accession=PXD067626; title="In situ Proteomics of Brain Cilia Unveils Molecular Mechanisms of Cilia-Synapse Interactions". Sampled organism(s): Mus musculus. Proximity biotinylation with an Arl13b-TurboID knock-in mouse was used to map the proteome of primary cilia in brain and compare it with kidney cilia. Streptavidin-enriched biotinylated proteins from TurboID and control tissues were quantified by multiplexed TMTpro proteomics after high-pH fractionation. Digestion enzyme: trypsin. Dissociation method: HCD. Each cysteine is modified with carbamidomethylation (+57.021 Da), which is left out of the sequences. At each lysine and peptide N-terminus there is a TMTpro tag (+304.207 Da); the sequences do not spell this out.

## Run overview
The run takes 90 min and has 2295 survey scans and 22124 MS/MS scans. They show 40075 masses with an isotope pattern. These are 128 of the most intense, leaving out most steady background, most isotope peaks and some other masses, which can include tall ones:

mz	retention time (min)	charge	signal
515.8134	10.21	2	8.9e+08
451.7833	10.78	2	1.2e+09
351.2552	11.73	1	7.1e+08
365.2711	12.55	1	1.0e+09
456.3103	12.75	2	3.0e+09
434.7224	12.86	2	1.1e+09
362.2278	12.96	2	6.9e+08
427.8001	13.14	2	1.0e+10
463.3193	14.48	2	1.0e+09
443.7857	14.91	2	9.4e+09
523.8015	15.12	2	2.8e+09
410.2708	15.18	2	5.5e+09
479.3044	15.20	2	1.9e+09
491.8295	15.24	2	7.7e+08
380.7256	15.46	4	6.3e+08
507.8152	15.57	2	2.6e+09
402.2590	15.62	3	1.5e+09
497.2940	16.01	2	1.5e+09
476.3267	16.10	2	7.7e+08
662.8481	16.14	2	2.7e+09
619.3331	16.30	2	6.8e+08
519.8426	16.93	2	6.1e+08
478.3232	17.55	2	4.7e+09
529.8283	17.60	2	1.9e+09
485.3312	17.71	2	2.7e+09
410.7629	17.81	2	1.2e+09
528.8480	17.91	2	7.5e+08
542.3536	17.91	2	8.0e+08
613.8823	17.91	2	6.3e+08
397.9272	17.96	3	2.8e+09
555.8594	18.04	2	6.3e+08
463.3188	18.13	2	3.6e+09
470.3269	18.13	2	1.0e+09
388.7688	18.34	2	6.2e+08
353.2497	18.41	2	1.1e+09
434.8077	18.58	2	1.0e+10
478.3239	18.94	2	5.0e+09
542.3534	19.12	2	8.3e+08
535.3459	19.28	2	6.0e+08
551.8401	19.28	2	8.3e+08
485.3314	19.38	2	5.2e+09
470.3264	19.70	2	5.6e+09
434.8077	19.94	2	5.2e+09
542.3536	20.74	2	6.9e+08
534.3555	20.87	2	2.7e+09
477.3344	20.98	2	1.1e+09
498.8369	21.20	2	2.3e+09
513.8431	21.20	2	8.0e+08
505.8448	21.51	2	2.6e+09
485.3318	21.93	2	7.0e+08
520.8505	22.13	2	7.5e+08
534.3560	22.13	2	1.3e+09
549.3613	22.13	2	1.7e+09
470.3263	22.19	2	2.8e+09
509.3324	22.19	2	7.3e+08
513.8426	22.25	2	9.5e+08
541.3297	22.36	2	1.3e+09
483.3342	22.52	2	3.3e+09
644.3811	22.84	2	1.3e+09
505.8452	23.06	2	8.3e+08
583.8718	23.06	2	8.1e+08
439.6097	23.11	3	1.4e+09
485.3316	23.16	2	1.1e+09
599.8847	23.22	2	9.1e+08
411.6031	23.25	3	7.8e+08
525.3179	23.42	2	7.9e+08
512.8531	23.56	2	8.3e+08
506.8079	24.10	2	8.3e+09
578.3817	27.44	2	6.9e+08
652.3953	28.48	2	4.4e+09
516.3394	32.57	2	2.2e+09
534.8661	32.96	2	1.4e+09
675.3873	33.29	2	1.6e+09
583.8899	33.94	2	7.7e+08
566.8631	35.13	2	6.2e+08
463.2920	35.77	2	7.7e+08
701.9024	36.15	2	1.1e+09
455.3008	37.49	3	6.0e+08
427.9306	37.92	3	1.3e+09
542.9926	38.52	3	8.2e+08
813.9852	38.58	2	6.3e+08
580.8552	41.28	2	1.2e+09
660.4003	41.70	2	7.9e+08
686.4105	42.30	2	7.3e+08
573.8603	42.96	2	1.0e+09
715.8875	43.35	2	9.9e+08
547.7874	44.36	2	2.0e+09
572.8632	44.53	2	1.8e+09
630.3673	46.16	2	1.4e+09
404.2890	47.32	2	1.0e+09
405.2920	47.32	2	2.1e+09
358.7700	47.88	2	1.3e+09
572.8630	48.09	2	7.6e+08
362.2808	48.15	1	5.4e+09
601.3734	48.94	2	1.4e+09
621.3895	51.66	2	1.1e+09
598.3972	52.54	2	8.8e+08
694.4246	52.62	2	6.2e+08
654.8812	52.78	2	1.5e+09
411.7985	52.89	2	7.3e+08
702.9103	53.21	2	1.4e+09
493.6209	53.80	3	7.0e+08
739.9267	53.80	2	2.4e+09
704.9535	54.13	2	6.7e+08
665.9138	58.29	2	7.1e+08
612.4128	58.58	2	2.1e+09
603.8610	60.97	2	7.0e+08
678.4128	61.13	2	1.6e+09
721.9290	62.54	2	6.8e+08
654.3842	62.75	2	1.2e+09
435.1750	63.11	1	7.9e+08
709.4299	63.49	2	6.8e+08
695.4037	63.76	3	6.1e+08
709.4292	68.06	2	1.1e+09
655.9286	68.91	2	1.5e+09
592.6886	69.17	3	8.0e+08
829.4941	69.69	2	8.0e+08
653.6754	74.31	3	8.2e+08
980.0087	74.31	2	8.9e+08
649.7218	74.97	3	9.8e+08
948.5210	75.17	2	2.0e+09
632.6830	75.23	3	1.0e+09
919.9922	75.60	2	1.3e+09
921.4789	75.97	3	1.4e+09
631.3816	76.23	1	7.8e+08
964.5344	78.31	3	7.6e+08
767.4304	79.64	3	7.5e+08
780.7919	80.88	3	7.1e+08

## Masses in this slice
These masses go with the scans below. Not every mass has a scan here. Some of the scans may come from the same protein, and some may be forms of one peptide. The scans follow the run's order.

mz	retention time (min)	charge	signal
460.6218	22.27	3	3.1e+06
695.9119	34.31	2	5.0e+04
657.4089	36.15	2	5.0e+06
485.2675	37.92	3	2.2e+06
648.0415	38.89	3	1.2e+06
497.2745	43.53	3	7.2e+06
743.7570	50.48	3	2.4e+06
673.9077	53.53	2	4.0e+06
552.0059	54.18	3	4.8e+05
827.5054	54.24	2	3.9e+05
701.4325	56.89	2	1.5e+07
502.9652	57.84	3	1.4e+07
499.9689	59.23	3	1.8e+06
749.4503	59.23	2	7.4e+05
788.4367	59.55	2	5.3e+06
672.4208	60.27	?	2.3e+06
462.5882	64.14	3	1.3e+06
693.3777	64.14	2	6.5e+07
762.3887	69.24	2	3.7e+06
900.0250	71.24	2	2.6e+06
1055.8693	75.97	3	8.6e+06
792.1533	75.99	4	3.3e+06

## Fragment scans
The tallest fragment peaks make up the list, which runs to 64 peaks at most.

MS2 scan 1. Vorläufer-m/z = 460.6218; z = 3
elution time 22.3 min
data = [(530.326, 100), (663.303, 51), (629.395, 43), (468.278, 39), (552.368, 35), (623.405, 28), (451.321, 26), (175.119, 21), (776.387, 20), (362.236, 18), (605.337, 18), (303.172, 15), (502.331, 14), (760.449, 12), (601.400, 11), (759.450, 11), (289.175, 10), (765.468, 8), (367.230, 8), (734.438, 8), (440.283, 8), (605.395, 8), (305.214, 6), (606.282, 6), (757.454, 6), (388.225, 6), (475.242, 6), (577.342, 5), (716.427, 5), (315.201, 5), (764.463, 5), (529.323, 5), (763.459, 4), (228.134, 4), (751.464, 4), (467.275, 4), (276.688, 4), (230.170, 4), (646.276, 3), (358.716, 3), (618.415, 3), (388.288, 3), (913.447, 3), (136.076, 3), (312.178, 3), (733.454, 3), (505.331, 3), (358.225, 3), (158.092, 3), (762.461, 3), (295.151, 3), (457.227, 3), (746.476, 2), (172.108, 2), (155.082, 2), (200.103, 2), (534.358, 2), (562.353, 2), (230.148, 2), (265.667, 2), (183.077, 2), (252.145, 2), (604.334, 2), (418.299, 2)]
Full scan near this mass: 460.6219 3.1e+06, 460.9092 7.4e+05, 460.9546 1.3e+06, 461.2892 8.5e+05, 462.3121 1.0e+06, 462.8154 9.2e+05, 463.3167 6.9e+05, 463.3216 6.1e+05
Peptide candidates: {"GPAVQATK": "99%"}
Matched peaks: b3+ 530.33, b4+ 629.40, y2+ 552.37, y3+ 623.41, y1+ 451.32, b1+ 362.24, a3+ 502.33, a4+ 601.40, y4-H2O++ 367.23, y4-NH3+ 734.44, y3-H2O+ 605.40, cleaved tag 305.21, b5+ 757.45, internal VQ 228.13, y4+ 751.46, y2++ 276.69, y4-H2O+ 733.45, internal QA-CO 172.11, internal QA 200.10, y2-H2O+ 534.36
Probable second peptide in the scan: YHLGMYHR, charge 3, m/z 460.91; its peaks: y1+ 175.12, y2+ 312.18, y3+ 475.24, b2+ 605.34, y4+ 606.28, y5+ 663.30, y6+ 776.39, y7+ 913.45

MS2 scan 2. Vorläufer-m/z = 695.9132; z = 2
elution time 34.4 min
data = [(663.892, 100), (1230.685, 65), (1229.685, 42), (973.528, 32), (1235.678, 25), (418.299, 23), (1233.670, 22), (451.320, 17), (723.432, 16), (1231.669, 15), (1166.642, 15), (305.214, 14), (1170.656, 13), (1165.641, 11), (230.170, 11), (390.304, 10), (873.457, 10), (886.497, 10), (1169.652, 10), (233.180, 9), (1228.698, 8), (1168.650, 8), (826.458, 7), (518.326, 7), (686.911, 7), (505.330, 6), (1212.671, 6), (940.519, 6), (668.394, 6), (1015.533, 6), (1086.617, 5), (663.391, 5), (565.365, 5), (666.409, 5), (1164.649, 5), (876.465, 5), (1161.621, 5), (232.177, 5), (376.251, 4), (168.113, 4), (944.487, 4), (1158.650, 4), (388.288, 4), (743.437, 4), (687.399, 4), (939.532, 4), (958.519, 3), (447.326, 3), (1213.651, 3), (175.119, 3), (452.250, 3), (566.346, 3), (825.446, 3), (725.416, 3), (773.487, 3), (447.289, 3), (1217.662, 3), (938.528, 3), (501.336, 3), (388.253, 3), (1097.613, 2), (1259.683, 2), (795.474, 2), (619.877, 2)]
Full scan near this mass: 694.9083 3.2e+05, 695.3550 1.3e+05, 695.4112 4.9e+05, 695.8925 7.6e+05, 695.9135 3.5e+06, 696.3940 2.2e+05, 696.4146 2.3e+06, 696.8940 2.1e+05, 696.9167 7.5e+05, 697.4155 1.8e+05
Peptide candidates: {"ISYGTNK": "99%"}
Matched peaks: y6+ 973.53, b1+ 418.30, y1+ 451.32, y4+ 723.43, cleaved tag 305.21, a1+ 390.30, y5+ 886.50, b5+ 826.46, p-H2O++ 686.91, b2+ 505.33, b3+ 668.39, y2+ 565.37, y3+ 666.41, p-NH3++ 687.40, b4+ 725.42

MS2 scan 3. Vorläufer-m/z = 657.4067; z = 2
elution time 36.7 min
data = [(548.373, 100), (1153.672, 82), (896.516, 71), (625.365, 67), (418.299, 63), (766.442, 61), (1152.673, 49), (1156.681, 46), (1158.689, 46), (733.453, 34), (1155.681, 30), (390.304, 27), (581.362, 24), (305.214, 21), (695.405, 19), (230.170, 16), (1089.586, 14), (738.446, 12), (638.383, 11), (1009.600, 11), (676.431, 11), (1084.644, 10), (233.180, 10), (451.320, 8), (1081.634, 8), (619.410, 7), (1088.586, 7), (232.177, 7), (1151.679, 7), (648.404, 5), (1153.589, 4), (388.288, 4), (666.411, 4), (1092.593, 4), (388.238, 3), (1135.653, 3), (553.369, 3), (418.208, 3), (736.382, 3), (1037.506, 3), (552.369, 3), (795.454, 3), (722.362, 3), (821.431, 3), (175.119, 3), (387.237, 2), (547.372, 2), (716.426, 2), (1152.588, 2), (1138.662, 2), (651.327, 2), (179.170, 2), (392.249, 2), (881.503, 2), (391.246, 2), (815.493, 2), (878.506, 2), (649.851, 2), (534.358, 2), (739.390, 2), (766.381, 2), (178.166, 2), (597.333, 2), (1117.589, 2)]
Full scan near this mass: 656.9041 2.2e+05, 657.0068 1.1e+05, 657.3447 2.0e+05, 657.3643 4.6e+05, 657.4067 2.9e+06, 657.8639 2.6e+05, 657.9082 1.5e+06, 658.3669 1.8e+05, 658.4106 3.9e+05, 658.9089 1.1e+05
Peptide candidates: {"IYGGAPK": "99%"}
Matched peaks: y2+ 548.37, y6+ 896.52, b1+ 418.30, b5+ 766.44, y5+ 733.45, a1+ 390.30, b2+ 581.36, cleaved tag 305.21, b4+ 695.41, a5+ 738.45, b3+ 638.38, y4+ 676.43, y1+ 451.32, y3+ 619.41, p-H2O++ 648.40, a2+ 553.37, y5-NH3+ 716.43

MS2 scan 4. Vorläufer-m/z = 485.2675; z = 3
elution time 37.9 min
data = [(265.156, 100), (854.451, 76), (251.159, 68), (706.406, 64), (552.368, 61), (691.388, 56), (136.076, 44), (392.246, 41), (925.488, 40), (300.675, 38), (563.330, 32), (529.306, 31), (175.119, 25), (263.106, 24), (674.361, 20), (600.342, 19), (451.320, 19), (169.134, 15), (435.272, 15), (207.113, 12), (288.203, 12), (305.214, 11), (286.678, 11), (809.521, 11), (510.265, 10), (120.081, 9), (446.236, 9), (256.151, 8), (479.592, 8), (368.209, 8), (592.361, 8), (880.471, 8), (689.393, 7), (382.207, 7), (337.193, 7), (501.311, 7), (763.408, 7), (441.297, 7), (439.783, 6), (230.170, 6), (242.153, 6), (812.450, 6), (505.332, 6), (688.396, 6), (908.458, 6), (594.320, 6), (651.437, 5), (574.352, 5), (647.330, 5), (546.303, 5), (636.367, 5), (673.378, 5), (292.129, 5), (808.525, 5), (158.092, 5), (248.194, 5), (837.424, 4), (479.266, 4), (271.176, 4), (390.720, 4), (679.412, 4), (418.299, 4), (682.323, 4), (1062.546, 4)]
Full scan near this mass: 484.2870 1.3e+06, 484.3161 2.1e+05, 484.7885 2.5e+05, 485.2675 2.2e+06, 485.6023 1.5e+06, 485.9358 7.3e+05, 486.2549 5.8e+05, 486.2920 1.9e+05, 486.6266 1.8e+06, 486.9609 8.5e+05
Peptide candidates: {"SHAYQQFLR": "99%"}
Matched peaks: b2++ 265.16, y6+ 854.45, y5+ 691.39, imm(Y) 136.08, b1+ 392.25, y7+ 925.49, b3++ 300.68, y4+ 563.33, b2+ 529.31, y1+ 175.12, y5-NH3+ 674.36, b3+ 600.34, y3+ 435.27, y2+ 288.20, cleaved tag 305.21, b6++ 510.27, imm(F) 120.08, b5++ 446.24, b2-H2O++ 256.15, p-NH3+++ 479.59, b4++ 382.21, a2+ 501.31, b4+ 763.41, y7-NH3+ 908.46, y4-NH3+ 546.30, internal YQ 292.13, y1-NH3+ 158.09, y6-NH3+ 837.42, p-H2O+++ 479.27, y2-NH3+ 271.18, y8+ 1062.55

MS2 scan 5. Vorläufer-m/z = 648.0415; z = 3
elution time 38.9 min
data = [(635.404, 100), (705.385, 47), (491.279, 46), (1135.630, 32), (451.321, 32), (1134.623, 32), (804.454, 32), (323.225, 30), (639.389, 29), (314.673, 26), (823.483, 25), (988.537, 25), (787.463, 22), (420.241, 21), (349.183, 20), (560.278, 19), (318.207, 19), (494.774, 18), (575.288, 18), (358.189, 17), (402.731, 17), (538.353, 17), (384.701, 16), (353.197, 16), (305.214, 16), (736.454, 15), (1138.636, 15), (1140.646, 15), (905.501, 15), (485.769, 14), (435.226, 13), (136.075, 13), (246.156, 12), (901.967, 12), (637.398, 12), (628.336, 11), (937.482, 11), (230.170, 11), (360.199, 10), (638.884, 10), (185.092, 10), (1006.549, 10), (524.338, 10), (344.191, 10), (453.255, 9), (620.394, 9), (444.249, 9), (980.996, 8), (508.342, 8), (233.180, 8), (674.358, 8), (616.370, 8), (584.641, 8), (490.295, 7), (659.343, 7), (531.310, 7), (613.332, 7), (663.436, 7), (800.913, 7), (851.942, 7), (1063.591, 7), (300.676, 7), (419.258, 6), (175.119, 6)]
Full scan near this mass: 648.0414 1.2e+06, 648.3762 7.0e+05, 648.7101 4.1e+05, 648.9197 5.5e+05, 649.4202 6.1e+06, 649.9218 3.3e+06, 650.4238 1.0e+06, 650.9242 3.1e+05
Peptide candidates: {"NTQGVTTISTPSK": "99%"}
Matched peaks: y3+ 635.40, b4+ 705.39, y1+ 451.32, b5+ 804.45, y5+ 823.48, b7-H2O+ 988.54, y3++ 318.21, y2+ 538.35, cleaved tag 305.21, y4+ 736.45, b6+ 905.50, b7+ 1006.55, b1+ 419.26

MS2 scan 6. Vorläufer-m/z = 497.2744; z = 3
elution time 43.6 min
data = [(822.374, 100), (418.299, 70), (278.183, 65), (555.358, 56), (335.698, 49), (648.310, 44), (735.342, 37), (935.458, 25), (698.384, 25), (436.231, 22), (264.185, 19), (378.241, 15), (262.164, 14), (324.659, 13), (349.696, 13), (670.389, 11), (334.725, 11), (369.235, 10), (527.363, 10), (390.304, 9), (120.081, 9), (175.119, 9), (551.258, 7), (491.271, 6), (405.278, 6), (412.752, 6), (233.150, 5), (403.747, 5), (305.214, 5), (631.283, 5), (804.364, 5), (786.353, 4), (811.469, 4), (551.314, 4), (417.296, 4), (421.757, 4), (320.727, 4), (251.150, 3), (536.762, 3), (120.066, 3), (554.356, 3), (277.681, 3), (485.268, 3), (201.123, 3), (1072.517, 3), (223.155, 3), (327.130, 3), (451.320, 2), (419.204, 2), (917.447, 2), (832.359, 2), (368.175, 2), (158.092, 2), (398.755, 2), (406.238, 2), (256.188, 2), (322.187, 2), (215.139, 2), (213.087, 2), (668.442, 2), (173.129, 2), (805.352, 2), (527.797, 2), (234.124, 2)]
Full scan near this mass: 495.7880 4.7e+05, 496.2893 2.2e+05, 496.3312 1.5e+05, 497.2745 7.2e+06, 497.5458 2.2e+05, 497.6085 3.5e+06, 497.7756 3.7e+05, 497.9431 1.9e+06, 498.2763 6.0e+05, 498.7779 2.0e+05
Peptide candidates: {"LHLSSPDNFR": "99%"}
Matched peaks: y7+ 822.37, b1+ 418.30, b2++ 278.18, b2+ 555.36, y5+ 648.31, y6+ 735.34, y8+ 935.46, y3+ 436.23, b4++ 378.24, y5++ 324.66, b3++ 334.73, b4-H2O++ 369.24, a2+ 527.36, a1+ 390.30, imm(F) 120.08, y1+ 175.12, y4+ 551.26, p-H2O+++ 491.27, b5-H2O++ 412.75, cleaved tag 305.21, y5-NH3+ 631.28, y7-H2O+ 804.36, b5++ 421.76, internal HL 251.15, y9++ 536.76, internal LS 201.12, y9+ 1072.52, internal HL-CO 223.16, internal PDN 327.13, y3-NH3+ 419.20, y8-H2O+ 917.45, y6++ 368.18, y1-NH3+ 158.09, y2+ 322.19, internal PD 213.09, b3+ 668.44, internal LS-CO 173.13, y7-NH3+ 805.35, b7++ 527.80

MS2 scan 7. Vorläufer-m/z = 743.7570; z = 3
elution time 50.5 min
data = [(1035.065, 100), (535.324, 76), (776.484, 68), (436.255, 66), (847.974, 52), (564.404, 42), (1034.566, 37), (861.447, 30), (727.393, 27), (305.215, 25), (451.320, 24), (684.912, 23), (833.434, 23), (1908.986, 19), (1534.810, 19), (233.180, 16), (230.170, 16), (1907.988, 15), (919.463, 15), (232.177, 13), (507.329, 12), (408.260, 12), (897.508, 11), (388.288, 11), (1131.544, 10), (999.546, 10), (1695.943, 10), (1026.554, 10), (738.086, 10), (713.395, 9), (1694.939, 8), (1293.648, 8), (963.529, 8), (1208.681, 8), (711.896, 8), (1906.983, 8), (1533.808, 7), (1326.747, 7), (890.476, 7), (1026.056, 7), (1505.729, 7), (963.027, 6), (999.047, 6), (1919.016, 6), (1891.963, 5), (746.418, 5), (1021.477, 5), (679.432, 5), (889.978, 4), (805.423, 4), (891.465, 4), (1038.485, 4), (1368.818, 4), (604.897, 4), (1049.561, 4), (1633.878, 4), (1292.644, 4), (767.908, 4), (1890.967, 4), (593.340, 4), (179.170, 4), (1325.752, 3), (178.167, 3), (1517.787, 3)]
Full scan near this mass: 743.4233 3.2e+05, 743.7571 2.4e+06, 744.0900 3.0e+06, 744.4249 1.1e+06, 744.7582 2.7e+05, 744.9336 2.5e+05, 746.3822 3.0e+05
Peptide candidates: {"MVPNDCKPDLK": "99%"}
Matched peaks: b2+ 535.32, y4+ 776.48, b1+ 436.26, y9++ 847.97, y2+ 564.40, b5+ 861.45, b7++ 727.39, cleaved tag 305.22, y1+ 451.32, y6++ 684.91, b9++ 833.43, internal PNDCK 919.46, a2+ 507.33, a1+ 408.26, y10++ 897.51, y9+ 13C 1695.94, p-NH3+++ 738.09, y9+ 1694.94, b8-NH3+ 1533.81, b10++ 13C 890.48, b4+ 746.42, b6+ 1021.48, y3+ 679.43, b10++ 889.98, internal DCKP 805.42, y6+ 1368.82, y5++ 604.90, internal CK 593.34

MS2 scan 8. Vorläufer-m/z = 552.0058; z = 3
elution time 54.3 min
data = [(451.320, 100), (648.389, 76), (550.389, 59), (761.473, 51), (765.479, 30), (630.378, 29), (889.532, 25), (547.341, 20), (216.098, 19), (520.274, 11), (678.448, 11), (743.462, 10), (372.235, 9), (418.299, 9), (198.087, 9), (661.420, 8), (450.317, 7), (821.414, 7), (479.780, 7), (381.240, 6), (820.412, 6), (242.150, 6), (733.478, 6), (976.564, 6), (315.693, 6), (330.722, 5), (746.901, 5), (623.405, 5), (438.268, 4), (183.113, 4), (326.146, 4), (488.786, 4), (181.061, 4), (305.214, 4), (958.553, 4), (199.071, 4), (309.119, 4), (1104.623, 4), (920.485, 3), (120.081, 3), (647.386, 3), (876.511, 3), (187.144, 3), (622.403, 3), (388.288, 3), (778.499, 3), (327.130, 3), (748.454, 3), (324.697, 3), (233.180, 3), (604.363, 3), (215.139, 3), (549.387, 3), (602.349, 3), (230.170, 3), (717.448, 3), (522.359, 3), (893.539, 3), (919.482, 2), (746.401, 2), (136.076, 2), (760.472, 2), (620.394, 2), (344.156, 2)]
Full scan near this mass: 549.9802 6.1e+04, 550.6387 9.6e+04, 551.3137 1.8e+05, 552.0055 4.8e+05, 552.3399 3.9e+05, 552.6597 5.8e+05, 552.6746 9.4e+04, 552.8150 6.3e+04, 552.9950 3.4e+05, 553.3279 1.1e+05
Peptide candidates: {"LETLQSQVK": "99%"}
Matched peaks: y1+ 451.32, b3+ 648.39, y2+ 550.39, b4+ 761.47, y4+ 765.48, b3-H2O+ 630.38, b5+ 889.53, b2+ 547.34, internal QS 216.10, y3+ 678.45, b4-H2O+ 743.46, b1+ 418.30, internal QS-H2O 198.09, y3-NH3+ 661.42, internal LQ 242.15, a4+ 733.48, b6+ 976.56, y5-H2O++ 438.27, internal QSQ-H2O 326.15, cleaved tag 305.21, b6-H2O+ 958.55, b7+ 1104.62, y5-NH3+ 876.51, internal TL-CO 187.14, y4-NH3+ 748.45, internal TL 215.14, y5+ 893.54, a3+ 620.39, internal QSQ 344.16

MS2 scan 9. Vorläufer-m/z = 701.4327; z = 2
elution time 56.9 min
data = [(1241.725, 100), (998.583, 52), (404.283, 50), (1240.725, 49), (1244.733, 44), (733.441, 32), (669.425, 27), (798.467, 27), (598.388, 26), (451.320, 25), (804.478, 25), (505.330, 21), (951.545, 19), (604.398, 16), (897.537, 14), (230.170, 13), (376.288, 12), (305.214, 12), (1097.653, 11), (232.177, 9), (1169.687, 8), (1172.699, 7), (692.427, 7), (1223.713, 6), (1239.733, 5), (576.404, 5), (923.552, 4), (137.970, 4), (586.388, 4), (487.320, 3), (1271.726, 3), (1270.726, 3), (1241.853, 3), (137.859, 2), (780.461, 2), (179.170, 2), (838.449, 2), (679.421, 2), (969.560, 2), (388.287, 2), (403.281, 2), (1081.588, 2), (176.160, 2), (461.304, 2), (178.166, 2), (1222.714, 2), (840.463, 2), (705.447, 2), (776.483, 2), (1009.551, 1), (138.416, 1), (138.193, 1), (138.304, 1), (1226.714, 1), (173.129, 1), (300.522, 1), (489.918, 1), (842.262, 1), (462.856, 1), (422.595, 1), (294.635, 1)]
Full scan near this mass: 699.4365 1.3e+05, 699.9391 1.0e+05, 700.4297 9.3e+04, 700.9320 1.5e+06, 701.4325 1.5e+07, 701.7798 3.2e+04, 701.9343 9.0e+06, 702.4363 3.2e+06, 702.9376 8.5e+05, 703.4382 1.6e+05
Peptide candidates: {"VTVEAFK": "99%"}
Matched peaks: y6+ 998.58, b1+ 404.28, b4+ 733.44, y3+ 669.43, y4+ 798.47, y2+ 598.39, y1+ 451.32, b5+ 804.48, b2+ 505.33, b6+ 951.55, b3+ 604.40, y5+ 897.54, a1+ 376.29, cleaved tag 305.21, p-H2O++ 692.43, a3+ 576.40, a6+ 923.55, b3-H2O+ 586.39, b2-H2O+ 487.32, y4-H2O+ 780.46, a4+ 705.45, a5+ 776.48

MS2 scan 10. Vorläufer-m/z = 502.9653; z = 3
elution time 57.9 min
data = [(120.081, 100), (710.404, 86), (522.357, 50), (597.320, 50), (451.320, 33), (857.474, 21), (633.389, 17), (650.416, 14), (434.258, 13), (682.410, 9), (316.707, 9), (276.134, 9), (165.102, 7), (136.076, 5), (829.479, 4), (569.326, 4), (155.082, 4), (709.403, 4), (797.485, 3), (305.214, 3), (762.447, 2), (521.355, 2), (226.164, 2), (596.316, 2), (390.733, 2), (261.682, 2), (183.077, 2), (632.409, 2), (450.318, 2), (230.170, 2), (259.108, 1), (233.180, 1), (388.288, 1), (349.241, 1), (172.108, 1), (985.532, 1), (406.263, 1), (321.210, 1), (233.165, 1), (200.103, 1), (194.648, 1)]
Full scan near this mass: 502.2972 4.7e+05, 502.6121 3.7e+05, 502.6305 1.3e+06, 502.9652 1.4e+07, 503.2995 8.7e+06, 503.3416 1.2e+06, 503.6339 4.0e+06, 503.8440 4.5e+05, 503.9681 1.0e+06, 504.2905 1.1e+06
Peptide candidates: {"EYLFQAK": "99%"}
Matched peaks: imm(F) 120.08, b3+ 710.40, y2+ 522.36, b2+ 597.32, y1+ 451.32, b4+ 857.47, y3-NH3+ 633.39, y3+ 650.42, b1+ 434.26, a3+ 682.41, internal FQ 276.13, imm(Y) 136.08, a4+ 829.48, a2+ 569.33, y4+ 797.49, cleaved tag 305.21, y1++ 226.16, y4-NH3++ 390.73, y2++ 261.68, y3-H2O+ 632.41, internal QA-CO 172.11, b5+ 985.53, a1+ 406.26, internal QA 200.10

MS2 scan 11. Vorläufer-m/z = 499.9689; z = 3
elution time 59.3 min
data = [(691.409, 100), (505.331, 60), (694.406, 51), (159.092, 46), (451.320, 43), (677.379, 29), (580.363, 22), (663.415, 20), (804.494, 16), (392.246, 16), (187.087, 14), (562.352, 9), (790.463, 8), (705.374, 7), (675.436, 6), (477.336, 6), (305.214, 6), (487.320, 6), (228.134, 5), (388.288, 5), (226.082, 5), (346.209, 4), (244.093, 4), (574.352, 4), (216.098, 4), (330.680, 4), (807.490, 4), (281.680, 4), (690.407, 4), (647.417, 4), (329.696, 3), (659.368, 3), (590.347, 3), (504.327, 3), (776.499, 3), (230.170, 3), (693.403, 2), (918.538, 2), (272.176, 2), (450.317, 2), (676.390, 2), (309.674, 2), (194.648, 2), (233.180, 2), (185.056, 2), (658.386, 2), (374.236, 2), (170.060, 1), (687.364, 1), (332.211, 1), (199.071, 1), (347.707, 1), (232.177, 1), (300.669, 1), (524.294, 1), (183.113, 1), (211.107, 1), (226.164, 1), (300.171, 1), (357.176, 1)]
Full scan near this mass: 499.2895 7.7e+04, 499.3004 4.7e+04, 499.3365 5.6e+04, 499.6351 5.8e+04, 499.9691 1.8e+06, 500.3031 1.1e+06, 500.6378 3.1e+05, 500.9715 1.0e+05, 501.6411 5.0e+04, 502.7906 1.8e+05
Peptide candidates: {"SLWINEK": "99%"}
Matched peaks: b3+ 691.41, b2+ 505.33, y3+ 694.41, imm(W) 159.09, y1+ 451.32, y3-NH3+ 677.38, y2+ 580.36, a3+ 663.42, b4+ 804.49, b1+ 392.25, y2-H2O+ 562.35, y4-NH3+ 790.46, a2+ 477.34, cleaved tag 305.21, b2-H2O+ 487.32, internal IN 228.13, internal NE-H2O 226.08, internal NE 244.09, internal NE-CO 216.10, y4+ 807.49, y2-H2O++ 281.68, a4+ 776.50, b5+ 918.54, internal LW-CO 272.18, y3-H2O+ 676.39, y3++ 347.71, y1++ 226.16, internal LW 300.17, internal INE 357.18

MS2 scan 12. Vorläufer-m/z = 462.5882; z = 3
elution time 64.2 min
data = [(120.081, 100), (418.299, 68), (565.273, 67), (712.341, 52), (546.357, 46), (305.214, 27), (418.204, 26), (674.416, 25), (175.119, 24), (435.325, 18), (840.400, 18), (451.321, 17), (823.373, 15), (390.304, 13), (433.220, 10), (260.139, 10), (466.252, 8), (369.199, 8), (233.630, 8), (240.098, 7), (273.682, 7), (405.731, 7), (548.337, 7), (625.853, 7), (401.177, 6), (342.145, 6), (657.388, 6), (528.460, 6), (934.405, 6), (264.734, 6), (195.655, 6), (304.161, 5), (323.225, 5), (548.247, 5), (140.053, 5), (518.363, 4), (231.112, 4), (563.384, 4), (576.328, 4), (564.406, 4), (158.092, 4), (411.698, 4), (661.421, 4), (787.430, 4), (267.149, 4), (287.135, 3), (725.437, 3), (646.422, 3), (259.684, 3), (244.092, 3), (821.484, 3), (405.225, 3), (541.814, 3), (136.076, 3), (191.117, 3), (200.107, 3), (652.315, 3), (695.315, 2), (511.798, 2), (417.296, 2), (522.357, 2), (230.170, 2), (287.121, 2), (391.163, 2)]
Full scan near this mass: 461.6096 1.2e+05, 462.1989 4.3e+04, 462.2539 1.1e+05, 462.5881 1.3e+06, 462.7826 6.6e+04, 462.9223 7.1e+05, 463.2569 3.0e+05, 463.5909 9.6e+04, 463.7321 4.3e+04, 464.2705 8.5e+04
Peptide candidates: {"LQQFFNER": "99%"}
Matched peaks: imm(F) 120.08, b1+ 418.30, y4+ 565.27, y5+ 712.34, b2+ 546.36, cleaved tag 305.21, y3+ 418.20, b3+ 674.42, y1+ 175.12, y6+ 840.40, y6-NH3+ 823.37, a1+ 390.30, y3-NH3+ 401.18, b3-NH3+ 657.39, y2+ 304.16, y4-NH3+ 548.25, a2+ 518.36, y1-NH3+ 158.09, y6-H2O++ 411.70, y2-NH3+ 287.14, a3+ 646.42, internal NE 244.09, b4+ 821.48, y5-NH3+ 695.32, internal FNE 391.16

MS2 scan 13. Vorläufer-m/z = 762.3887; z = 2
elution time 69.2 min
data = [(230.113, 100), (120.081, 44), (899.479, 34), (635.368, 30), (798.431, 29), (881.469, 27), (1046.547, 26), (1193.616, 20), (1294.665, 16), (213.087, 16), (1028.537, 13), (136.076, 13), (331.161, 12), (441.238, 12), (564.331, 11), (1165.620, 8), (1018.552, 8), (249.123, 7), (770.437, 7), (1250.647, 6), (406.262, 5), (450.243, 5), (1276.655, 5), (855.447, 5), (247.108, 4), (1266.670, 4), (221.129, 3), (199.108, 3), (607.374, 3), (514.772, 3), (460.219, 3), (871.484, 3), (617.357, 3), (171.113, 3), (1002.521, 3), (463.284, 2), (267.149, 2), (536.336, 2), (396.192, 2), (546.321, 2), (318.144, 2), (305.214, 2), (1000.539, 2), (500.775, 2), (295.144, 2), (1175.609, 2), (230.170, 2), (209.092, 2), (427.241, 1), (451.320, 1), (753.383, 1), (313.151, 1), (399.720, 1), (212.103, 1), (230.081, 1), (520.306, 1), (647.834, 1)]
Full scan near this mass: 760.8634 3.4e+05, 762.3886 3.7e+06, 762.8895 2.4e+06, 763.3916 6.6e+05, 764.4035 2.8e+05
Peptide candidates: {"TGTAYTFFTPN": "99%"}
Matched peaks: y2+ 230.11, imm(F) 120.08, b6+ 899.48, b4+ 635.37, b5+ 798.43, b6-H2O+ 881.47, b7+ 1046.55, b8+ 1193.62, b9+ 1294.67, y2-NH3+ 213.09, b7-H2O+ 1028.54, imm(Y) 136.08, y3+ 331.16, b3+ 564.33, a8+ 1165.62, a7+ 1018.55, internal TF 249.12, a5+ 770.44, b1+ 406.26, b9-H2O+ 1276.66, a9+ 1266.67, internal TF-CO 221.13, internal TP 199.11, a4+ 607.37, y4-H2O+ 460.22, a6+ 871.48, b4-H2O+ 617.36, internal TP-CO 171.11, b2+ 463.28, internal FF-CO 267.15, a3+ 536.34, internal TFF 396.19, b3-H2O+ 546.32, cleaved tag 305.21, internal FF 295.14, b8-H2O+ 1175.61, p-H2O++ 753.38, y3-H2O+ 313.15, y2-H2O+ 212.10

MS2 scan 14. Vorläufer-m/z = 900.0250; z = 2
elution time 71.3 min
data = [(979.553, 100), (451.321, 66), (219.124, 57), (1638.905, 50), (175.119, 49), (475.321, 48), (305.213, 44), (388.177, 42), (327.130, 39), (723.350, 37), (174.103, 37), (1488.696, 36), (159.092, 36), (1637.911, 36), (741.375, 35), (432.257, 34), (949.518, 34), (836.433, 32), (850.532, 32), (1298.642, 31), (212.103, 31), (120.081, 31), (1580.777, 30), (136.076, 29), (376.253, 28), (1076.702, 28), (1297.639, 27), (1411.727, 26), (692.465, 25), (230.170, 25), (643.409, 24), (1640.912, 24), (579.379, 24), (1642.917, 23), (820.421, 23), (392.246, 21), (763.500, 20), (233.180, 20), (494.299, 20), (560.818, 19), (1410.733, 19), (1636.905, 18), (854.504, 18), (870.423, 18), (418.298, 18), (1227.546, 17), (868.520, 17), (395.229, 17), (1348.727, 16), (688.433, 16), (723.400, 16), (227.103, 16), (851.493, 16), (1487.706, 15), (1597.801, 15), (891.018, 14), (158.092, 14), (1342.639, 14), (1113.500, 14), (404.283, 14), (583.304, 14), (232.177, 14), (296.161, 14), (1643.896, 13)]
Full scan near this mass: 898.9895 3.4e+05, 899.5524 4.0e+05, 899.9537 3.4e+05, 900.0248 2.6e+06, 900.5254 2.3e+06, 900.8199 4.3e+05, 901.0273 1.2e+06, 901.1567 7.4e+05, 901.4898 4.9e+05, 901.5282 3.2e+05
Peptide candidates: {"SSEDLLSALQK": "99%"}
Matched peaks: y1+ 451.32, cleaved tag 305.21, b4+ 723.35, b6+ 949.52, b5+ 836.43, y5+ 850.53, y7+ 1076.70, y3+ 692.47, y2+ 579.38, b1+ 392.25, y4+ 763.50, b10+ 1348.73, p-H2O++ 891.02

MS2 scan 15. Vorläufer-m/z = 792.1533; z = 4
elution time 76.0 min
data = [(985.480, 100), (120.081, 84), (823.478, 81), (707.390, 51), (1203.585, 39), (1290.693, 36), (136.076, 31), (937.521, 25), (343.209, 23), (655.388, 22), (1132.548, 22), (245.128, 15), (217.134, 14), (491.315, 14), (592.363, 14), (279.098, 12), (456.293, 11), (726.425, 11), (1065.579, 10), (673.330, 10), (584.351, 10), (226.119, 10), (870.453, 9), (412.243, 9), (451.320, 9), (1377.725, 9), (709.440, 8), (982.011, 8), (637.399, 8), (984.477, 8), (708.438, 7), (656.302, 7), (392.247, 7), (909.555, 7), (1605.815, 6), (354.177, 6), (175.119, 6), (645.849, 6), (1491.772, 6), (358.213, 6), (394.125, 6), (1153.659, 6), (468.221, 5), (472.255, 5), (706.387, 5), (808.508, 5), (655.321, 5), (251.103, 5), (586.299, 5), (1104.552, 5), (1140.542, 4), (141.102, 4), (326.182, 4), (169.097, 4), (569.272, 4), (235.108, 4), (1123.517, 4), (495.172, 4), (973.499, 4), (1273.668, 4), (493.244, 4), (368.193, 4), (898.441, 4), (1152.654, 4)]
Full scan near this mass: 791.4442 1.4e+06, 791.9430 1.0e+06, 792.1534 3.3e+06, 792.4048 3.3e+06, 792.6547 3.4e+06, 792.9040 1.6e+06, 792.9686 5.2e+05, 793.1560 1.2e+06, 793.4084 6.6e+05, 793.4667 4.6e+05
Peptide candidates: {"SVTDYDFAPFLNNSPQQNPAAQLPAR": "99%"}
Matched peaks: b6+ 985.48, imm(F) 120.08, y8+ 823.48, b4+ 707.39, b8+ 1203.59, y12+ 1290.69, imm(Y) 136.08, y9+ 937.52, y3+ 343.21, y6+ 655.39, b7+ 1132.55, internal PF 245.13, internal PF-CO 217.13, b2+ 491.32, b3+ 592.36, internal DY 279.10, y4+ 456.29, y7+ 726.43, y10+ 1065.58, internal PFLNNS 673.33, y5+ 584.35, internal PQ 226.12, b5+ 870.45, y8++ 412.24, y13+ 1377.73, y18++ 982.01, b1+ 392.25, y15+ 1605.82, internal PQQ 354.18, y1+ 175.12, y12++ 645.85, y14+ 1491.77, internal PFL 358.21, internal DYD 394.13, internal PQQN 468.22, internal PFLN 472.26, internal DY-CO 251.10, internal PFLNN 586.30, a7+ 1104.55, internal AP-CO 141.10, y3-NH3+ 326.18, internal AP 169.10, internal TDYD 495.17, y18-NH3++ 973.50, y12-NH3+ 1273.67, internal PAAQ 368.19

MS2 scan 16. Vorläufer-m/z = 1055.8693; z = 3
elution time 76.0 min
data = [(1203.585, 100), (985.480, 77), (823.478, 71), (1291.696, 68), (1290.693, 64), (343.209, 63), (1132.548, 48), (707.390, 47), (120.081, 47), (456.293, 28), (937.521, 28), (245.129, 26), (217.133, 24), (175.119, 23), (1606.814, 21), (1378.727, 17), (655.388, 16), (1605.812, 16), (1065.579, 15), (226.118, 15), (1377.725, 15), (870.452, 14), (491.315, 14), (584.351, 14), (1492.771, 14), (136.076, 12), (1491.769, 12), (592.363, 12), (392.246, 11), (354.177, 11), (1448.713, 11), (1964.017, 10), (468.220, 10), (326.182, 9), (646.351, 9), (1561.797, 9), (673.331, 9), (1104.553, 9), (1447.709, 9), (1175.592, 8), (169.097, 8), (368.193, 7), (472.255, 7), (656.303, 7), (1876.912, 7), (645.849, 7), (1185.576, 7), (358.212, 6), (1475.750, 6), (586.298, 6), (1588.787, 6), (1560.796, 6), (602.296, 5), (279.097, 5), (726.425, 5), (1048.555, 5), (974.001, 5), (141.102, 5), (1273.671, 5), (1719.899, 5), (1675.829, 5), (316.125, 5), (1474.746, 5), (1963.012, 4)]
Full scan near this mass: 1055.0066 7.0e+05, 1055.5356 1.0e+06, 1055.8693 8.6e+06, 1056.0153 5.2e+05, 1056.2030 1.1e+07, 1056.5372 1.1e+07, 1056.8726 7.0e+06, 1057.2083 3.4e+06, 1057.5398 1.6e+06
The same neutral mass as scan 15, in a different charge state and at about the same time. Shared peaks include that scan's y8+, y9+, y10+, y12+, y12++, y13+, y14+ and y15+.
Peptide candidates: {"SVTDYDFAPFLNNSPQQNPAAQLPAR": "99%"}
Matched peaks: b8+ 1203.59, b6+ 985.48, y8+ 823.48, y12+ 13C 1291.70, y12+ 1290.69, y3+ 343.21, b7+ 1132.55, b4+ 707.39, imm(F) 120.08, y4+ 456.29, y9+ 937.52, internal PF 245.13, internal PF-CO 217.13, y1+ 175.12, y15+ 13C 1606.81, y13+ 13C 1378.73, y6+ 655.39, y15+ 1605.81, y10+ 1065.58, internal PQ 226.12, y13+ 1377.73, b5+ 870.45, b2+ 491.32, y5+ 584.35, y14+ 13C 1492.77, imm(Y) 136.08, y14+ 1491.77, b3+ 592.36, b1+ 392.25, internal PQQ 354.18, b10+ 13C 1448.71, internal PQQN 468.22, y3-NH3+ 326.18, y12++ 13C 646.35, b11+ 13C 1561.80, internal PFLNNS 673.33, a7+ 1104.55, b10+ 1447.71, a8+ 1175.59, internal AP 169.10, internal PAAQ 368.19, internal PFLN 472.26, y12++ 645.85, b8-H2O+ 1185.58, internal PFL 358.21, y14-NH3+ 13C 1475.75, internal PFLNN 586.30, y15-NH3+ 1588.79, b11+ 1560.80, internal DY 279.10, y7+ 726.43, y10-NH3+ 1048.56, internal AP-CO 141.10, y12-NH3+ 1273.67, internal NNS 316.13, y14-NH3+ 1474.75, y18+ 1963.01

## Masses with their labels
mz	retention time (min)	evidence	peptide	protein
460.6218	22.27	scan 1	GPAVQATK	Myo6
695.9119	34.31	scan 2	ISYGTNK	Smarca5
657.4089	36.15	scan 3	IYGGAPK	Ddx5 (or a close relative)
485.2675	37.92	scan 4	SHAYQQFLR	Sptbn1
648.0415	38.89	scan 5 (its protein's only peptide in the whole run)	NTQGVTTISTPSK	Ints2 (rests on one peptide)
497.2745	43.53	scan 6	LHLSSPDNFR	Myo6
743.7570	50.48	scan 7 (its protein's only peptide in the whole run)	MVPNDCKPDLK	Chn1 (rests on one peptide)
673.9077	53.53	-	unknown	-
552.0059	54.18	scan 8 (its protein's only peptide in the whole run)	LETLQSQVK	Dnajc10 (rests on one peptide)
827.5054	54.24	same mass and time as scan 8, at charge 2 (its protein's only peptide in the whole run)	LETLQSQVK	Dnajc10 (rests on one peptide)
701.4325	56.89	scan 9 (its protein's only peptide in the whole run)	VTVEAFK	Psmg1 (rests on one peptide)
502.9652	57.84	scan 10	EYLFQAK	Sptbn1
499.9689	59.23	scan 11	SLWINEK	Sptbn1
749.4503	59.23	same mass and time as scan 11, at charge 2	SLWINEK	Sptbn1
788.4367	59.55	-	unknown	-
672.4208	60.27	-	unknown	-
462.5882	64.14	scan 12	LQQFFNER	Myo6
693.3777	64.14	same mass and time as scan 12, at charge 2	LQQFFNER	Myo6
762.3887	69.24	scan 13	TGTAYTFFTPN	Ddx5
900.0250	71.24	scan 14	SSEDLLSALQK	Myo6
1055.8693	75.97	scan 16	SVTDYDFAPFLNNSPQQNPAAQLPAR	Myo6
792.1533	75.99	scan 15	SVTDYDFAPFLNNSPQQNPAAQLPAR	Myo6

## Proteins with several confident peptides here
- Scans 1, 6, 12, 14, 15 and 16: 5 peptides of Unconventional myosin-VI (Myo6, Q64331). These scans cover residues 263-272, 480-487, 905-915, 1037-1044 and 1110-1135 of its 1262 residues.
- Scans 3 and 13: 2 peptides of Probable ATP-dependent RNA helicase DDX5 (Ddx5, Q61656). These scans cover residues 201-207 and 438-448 of its 614 residues. 1 of the peptides could also come from a close relative.
- Scans 4, 10 and 11: 3 peptides of Spectrin beta chain, non-erythrocytic 1 (Sptbn1, Q62261). These scans cover residues 1168-1176, 1288-1294 and 2283-2289 of its 2363 residues.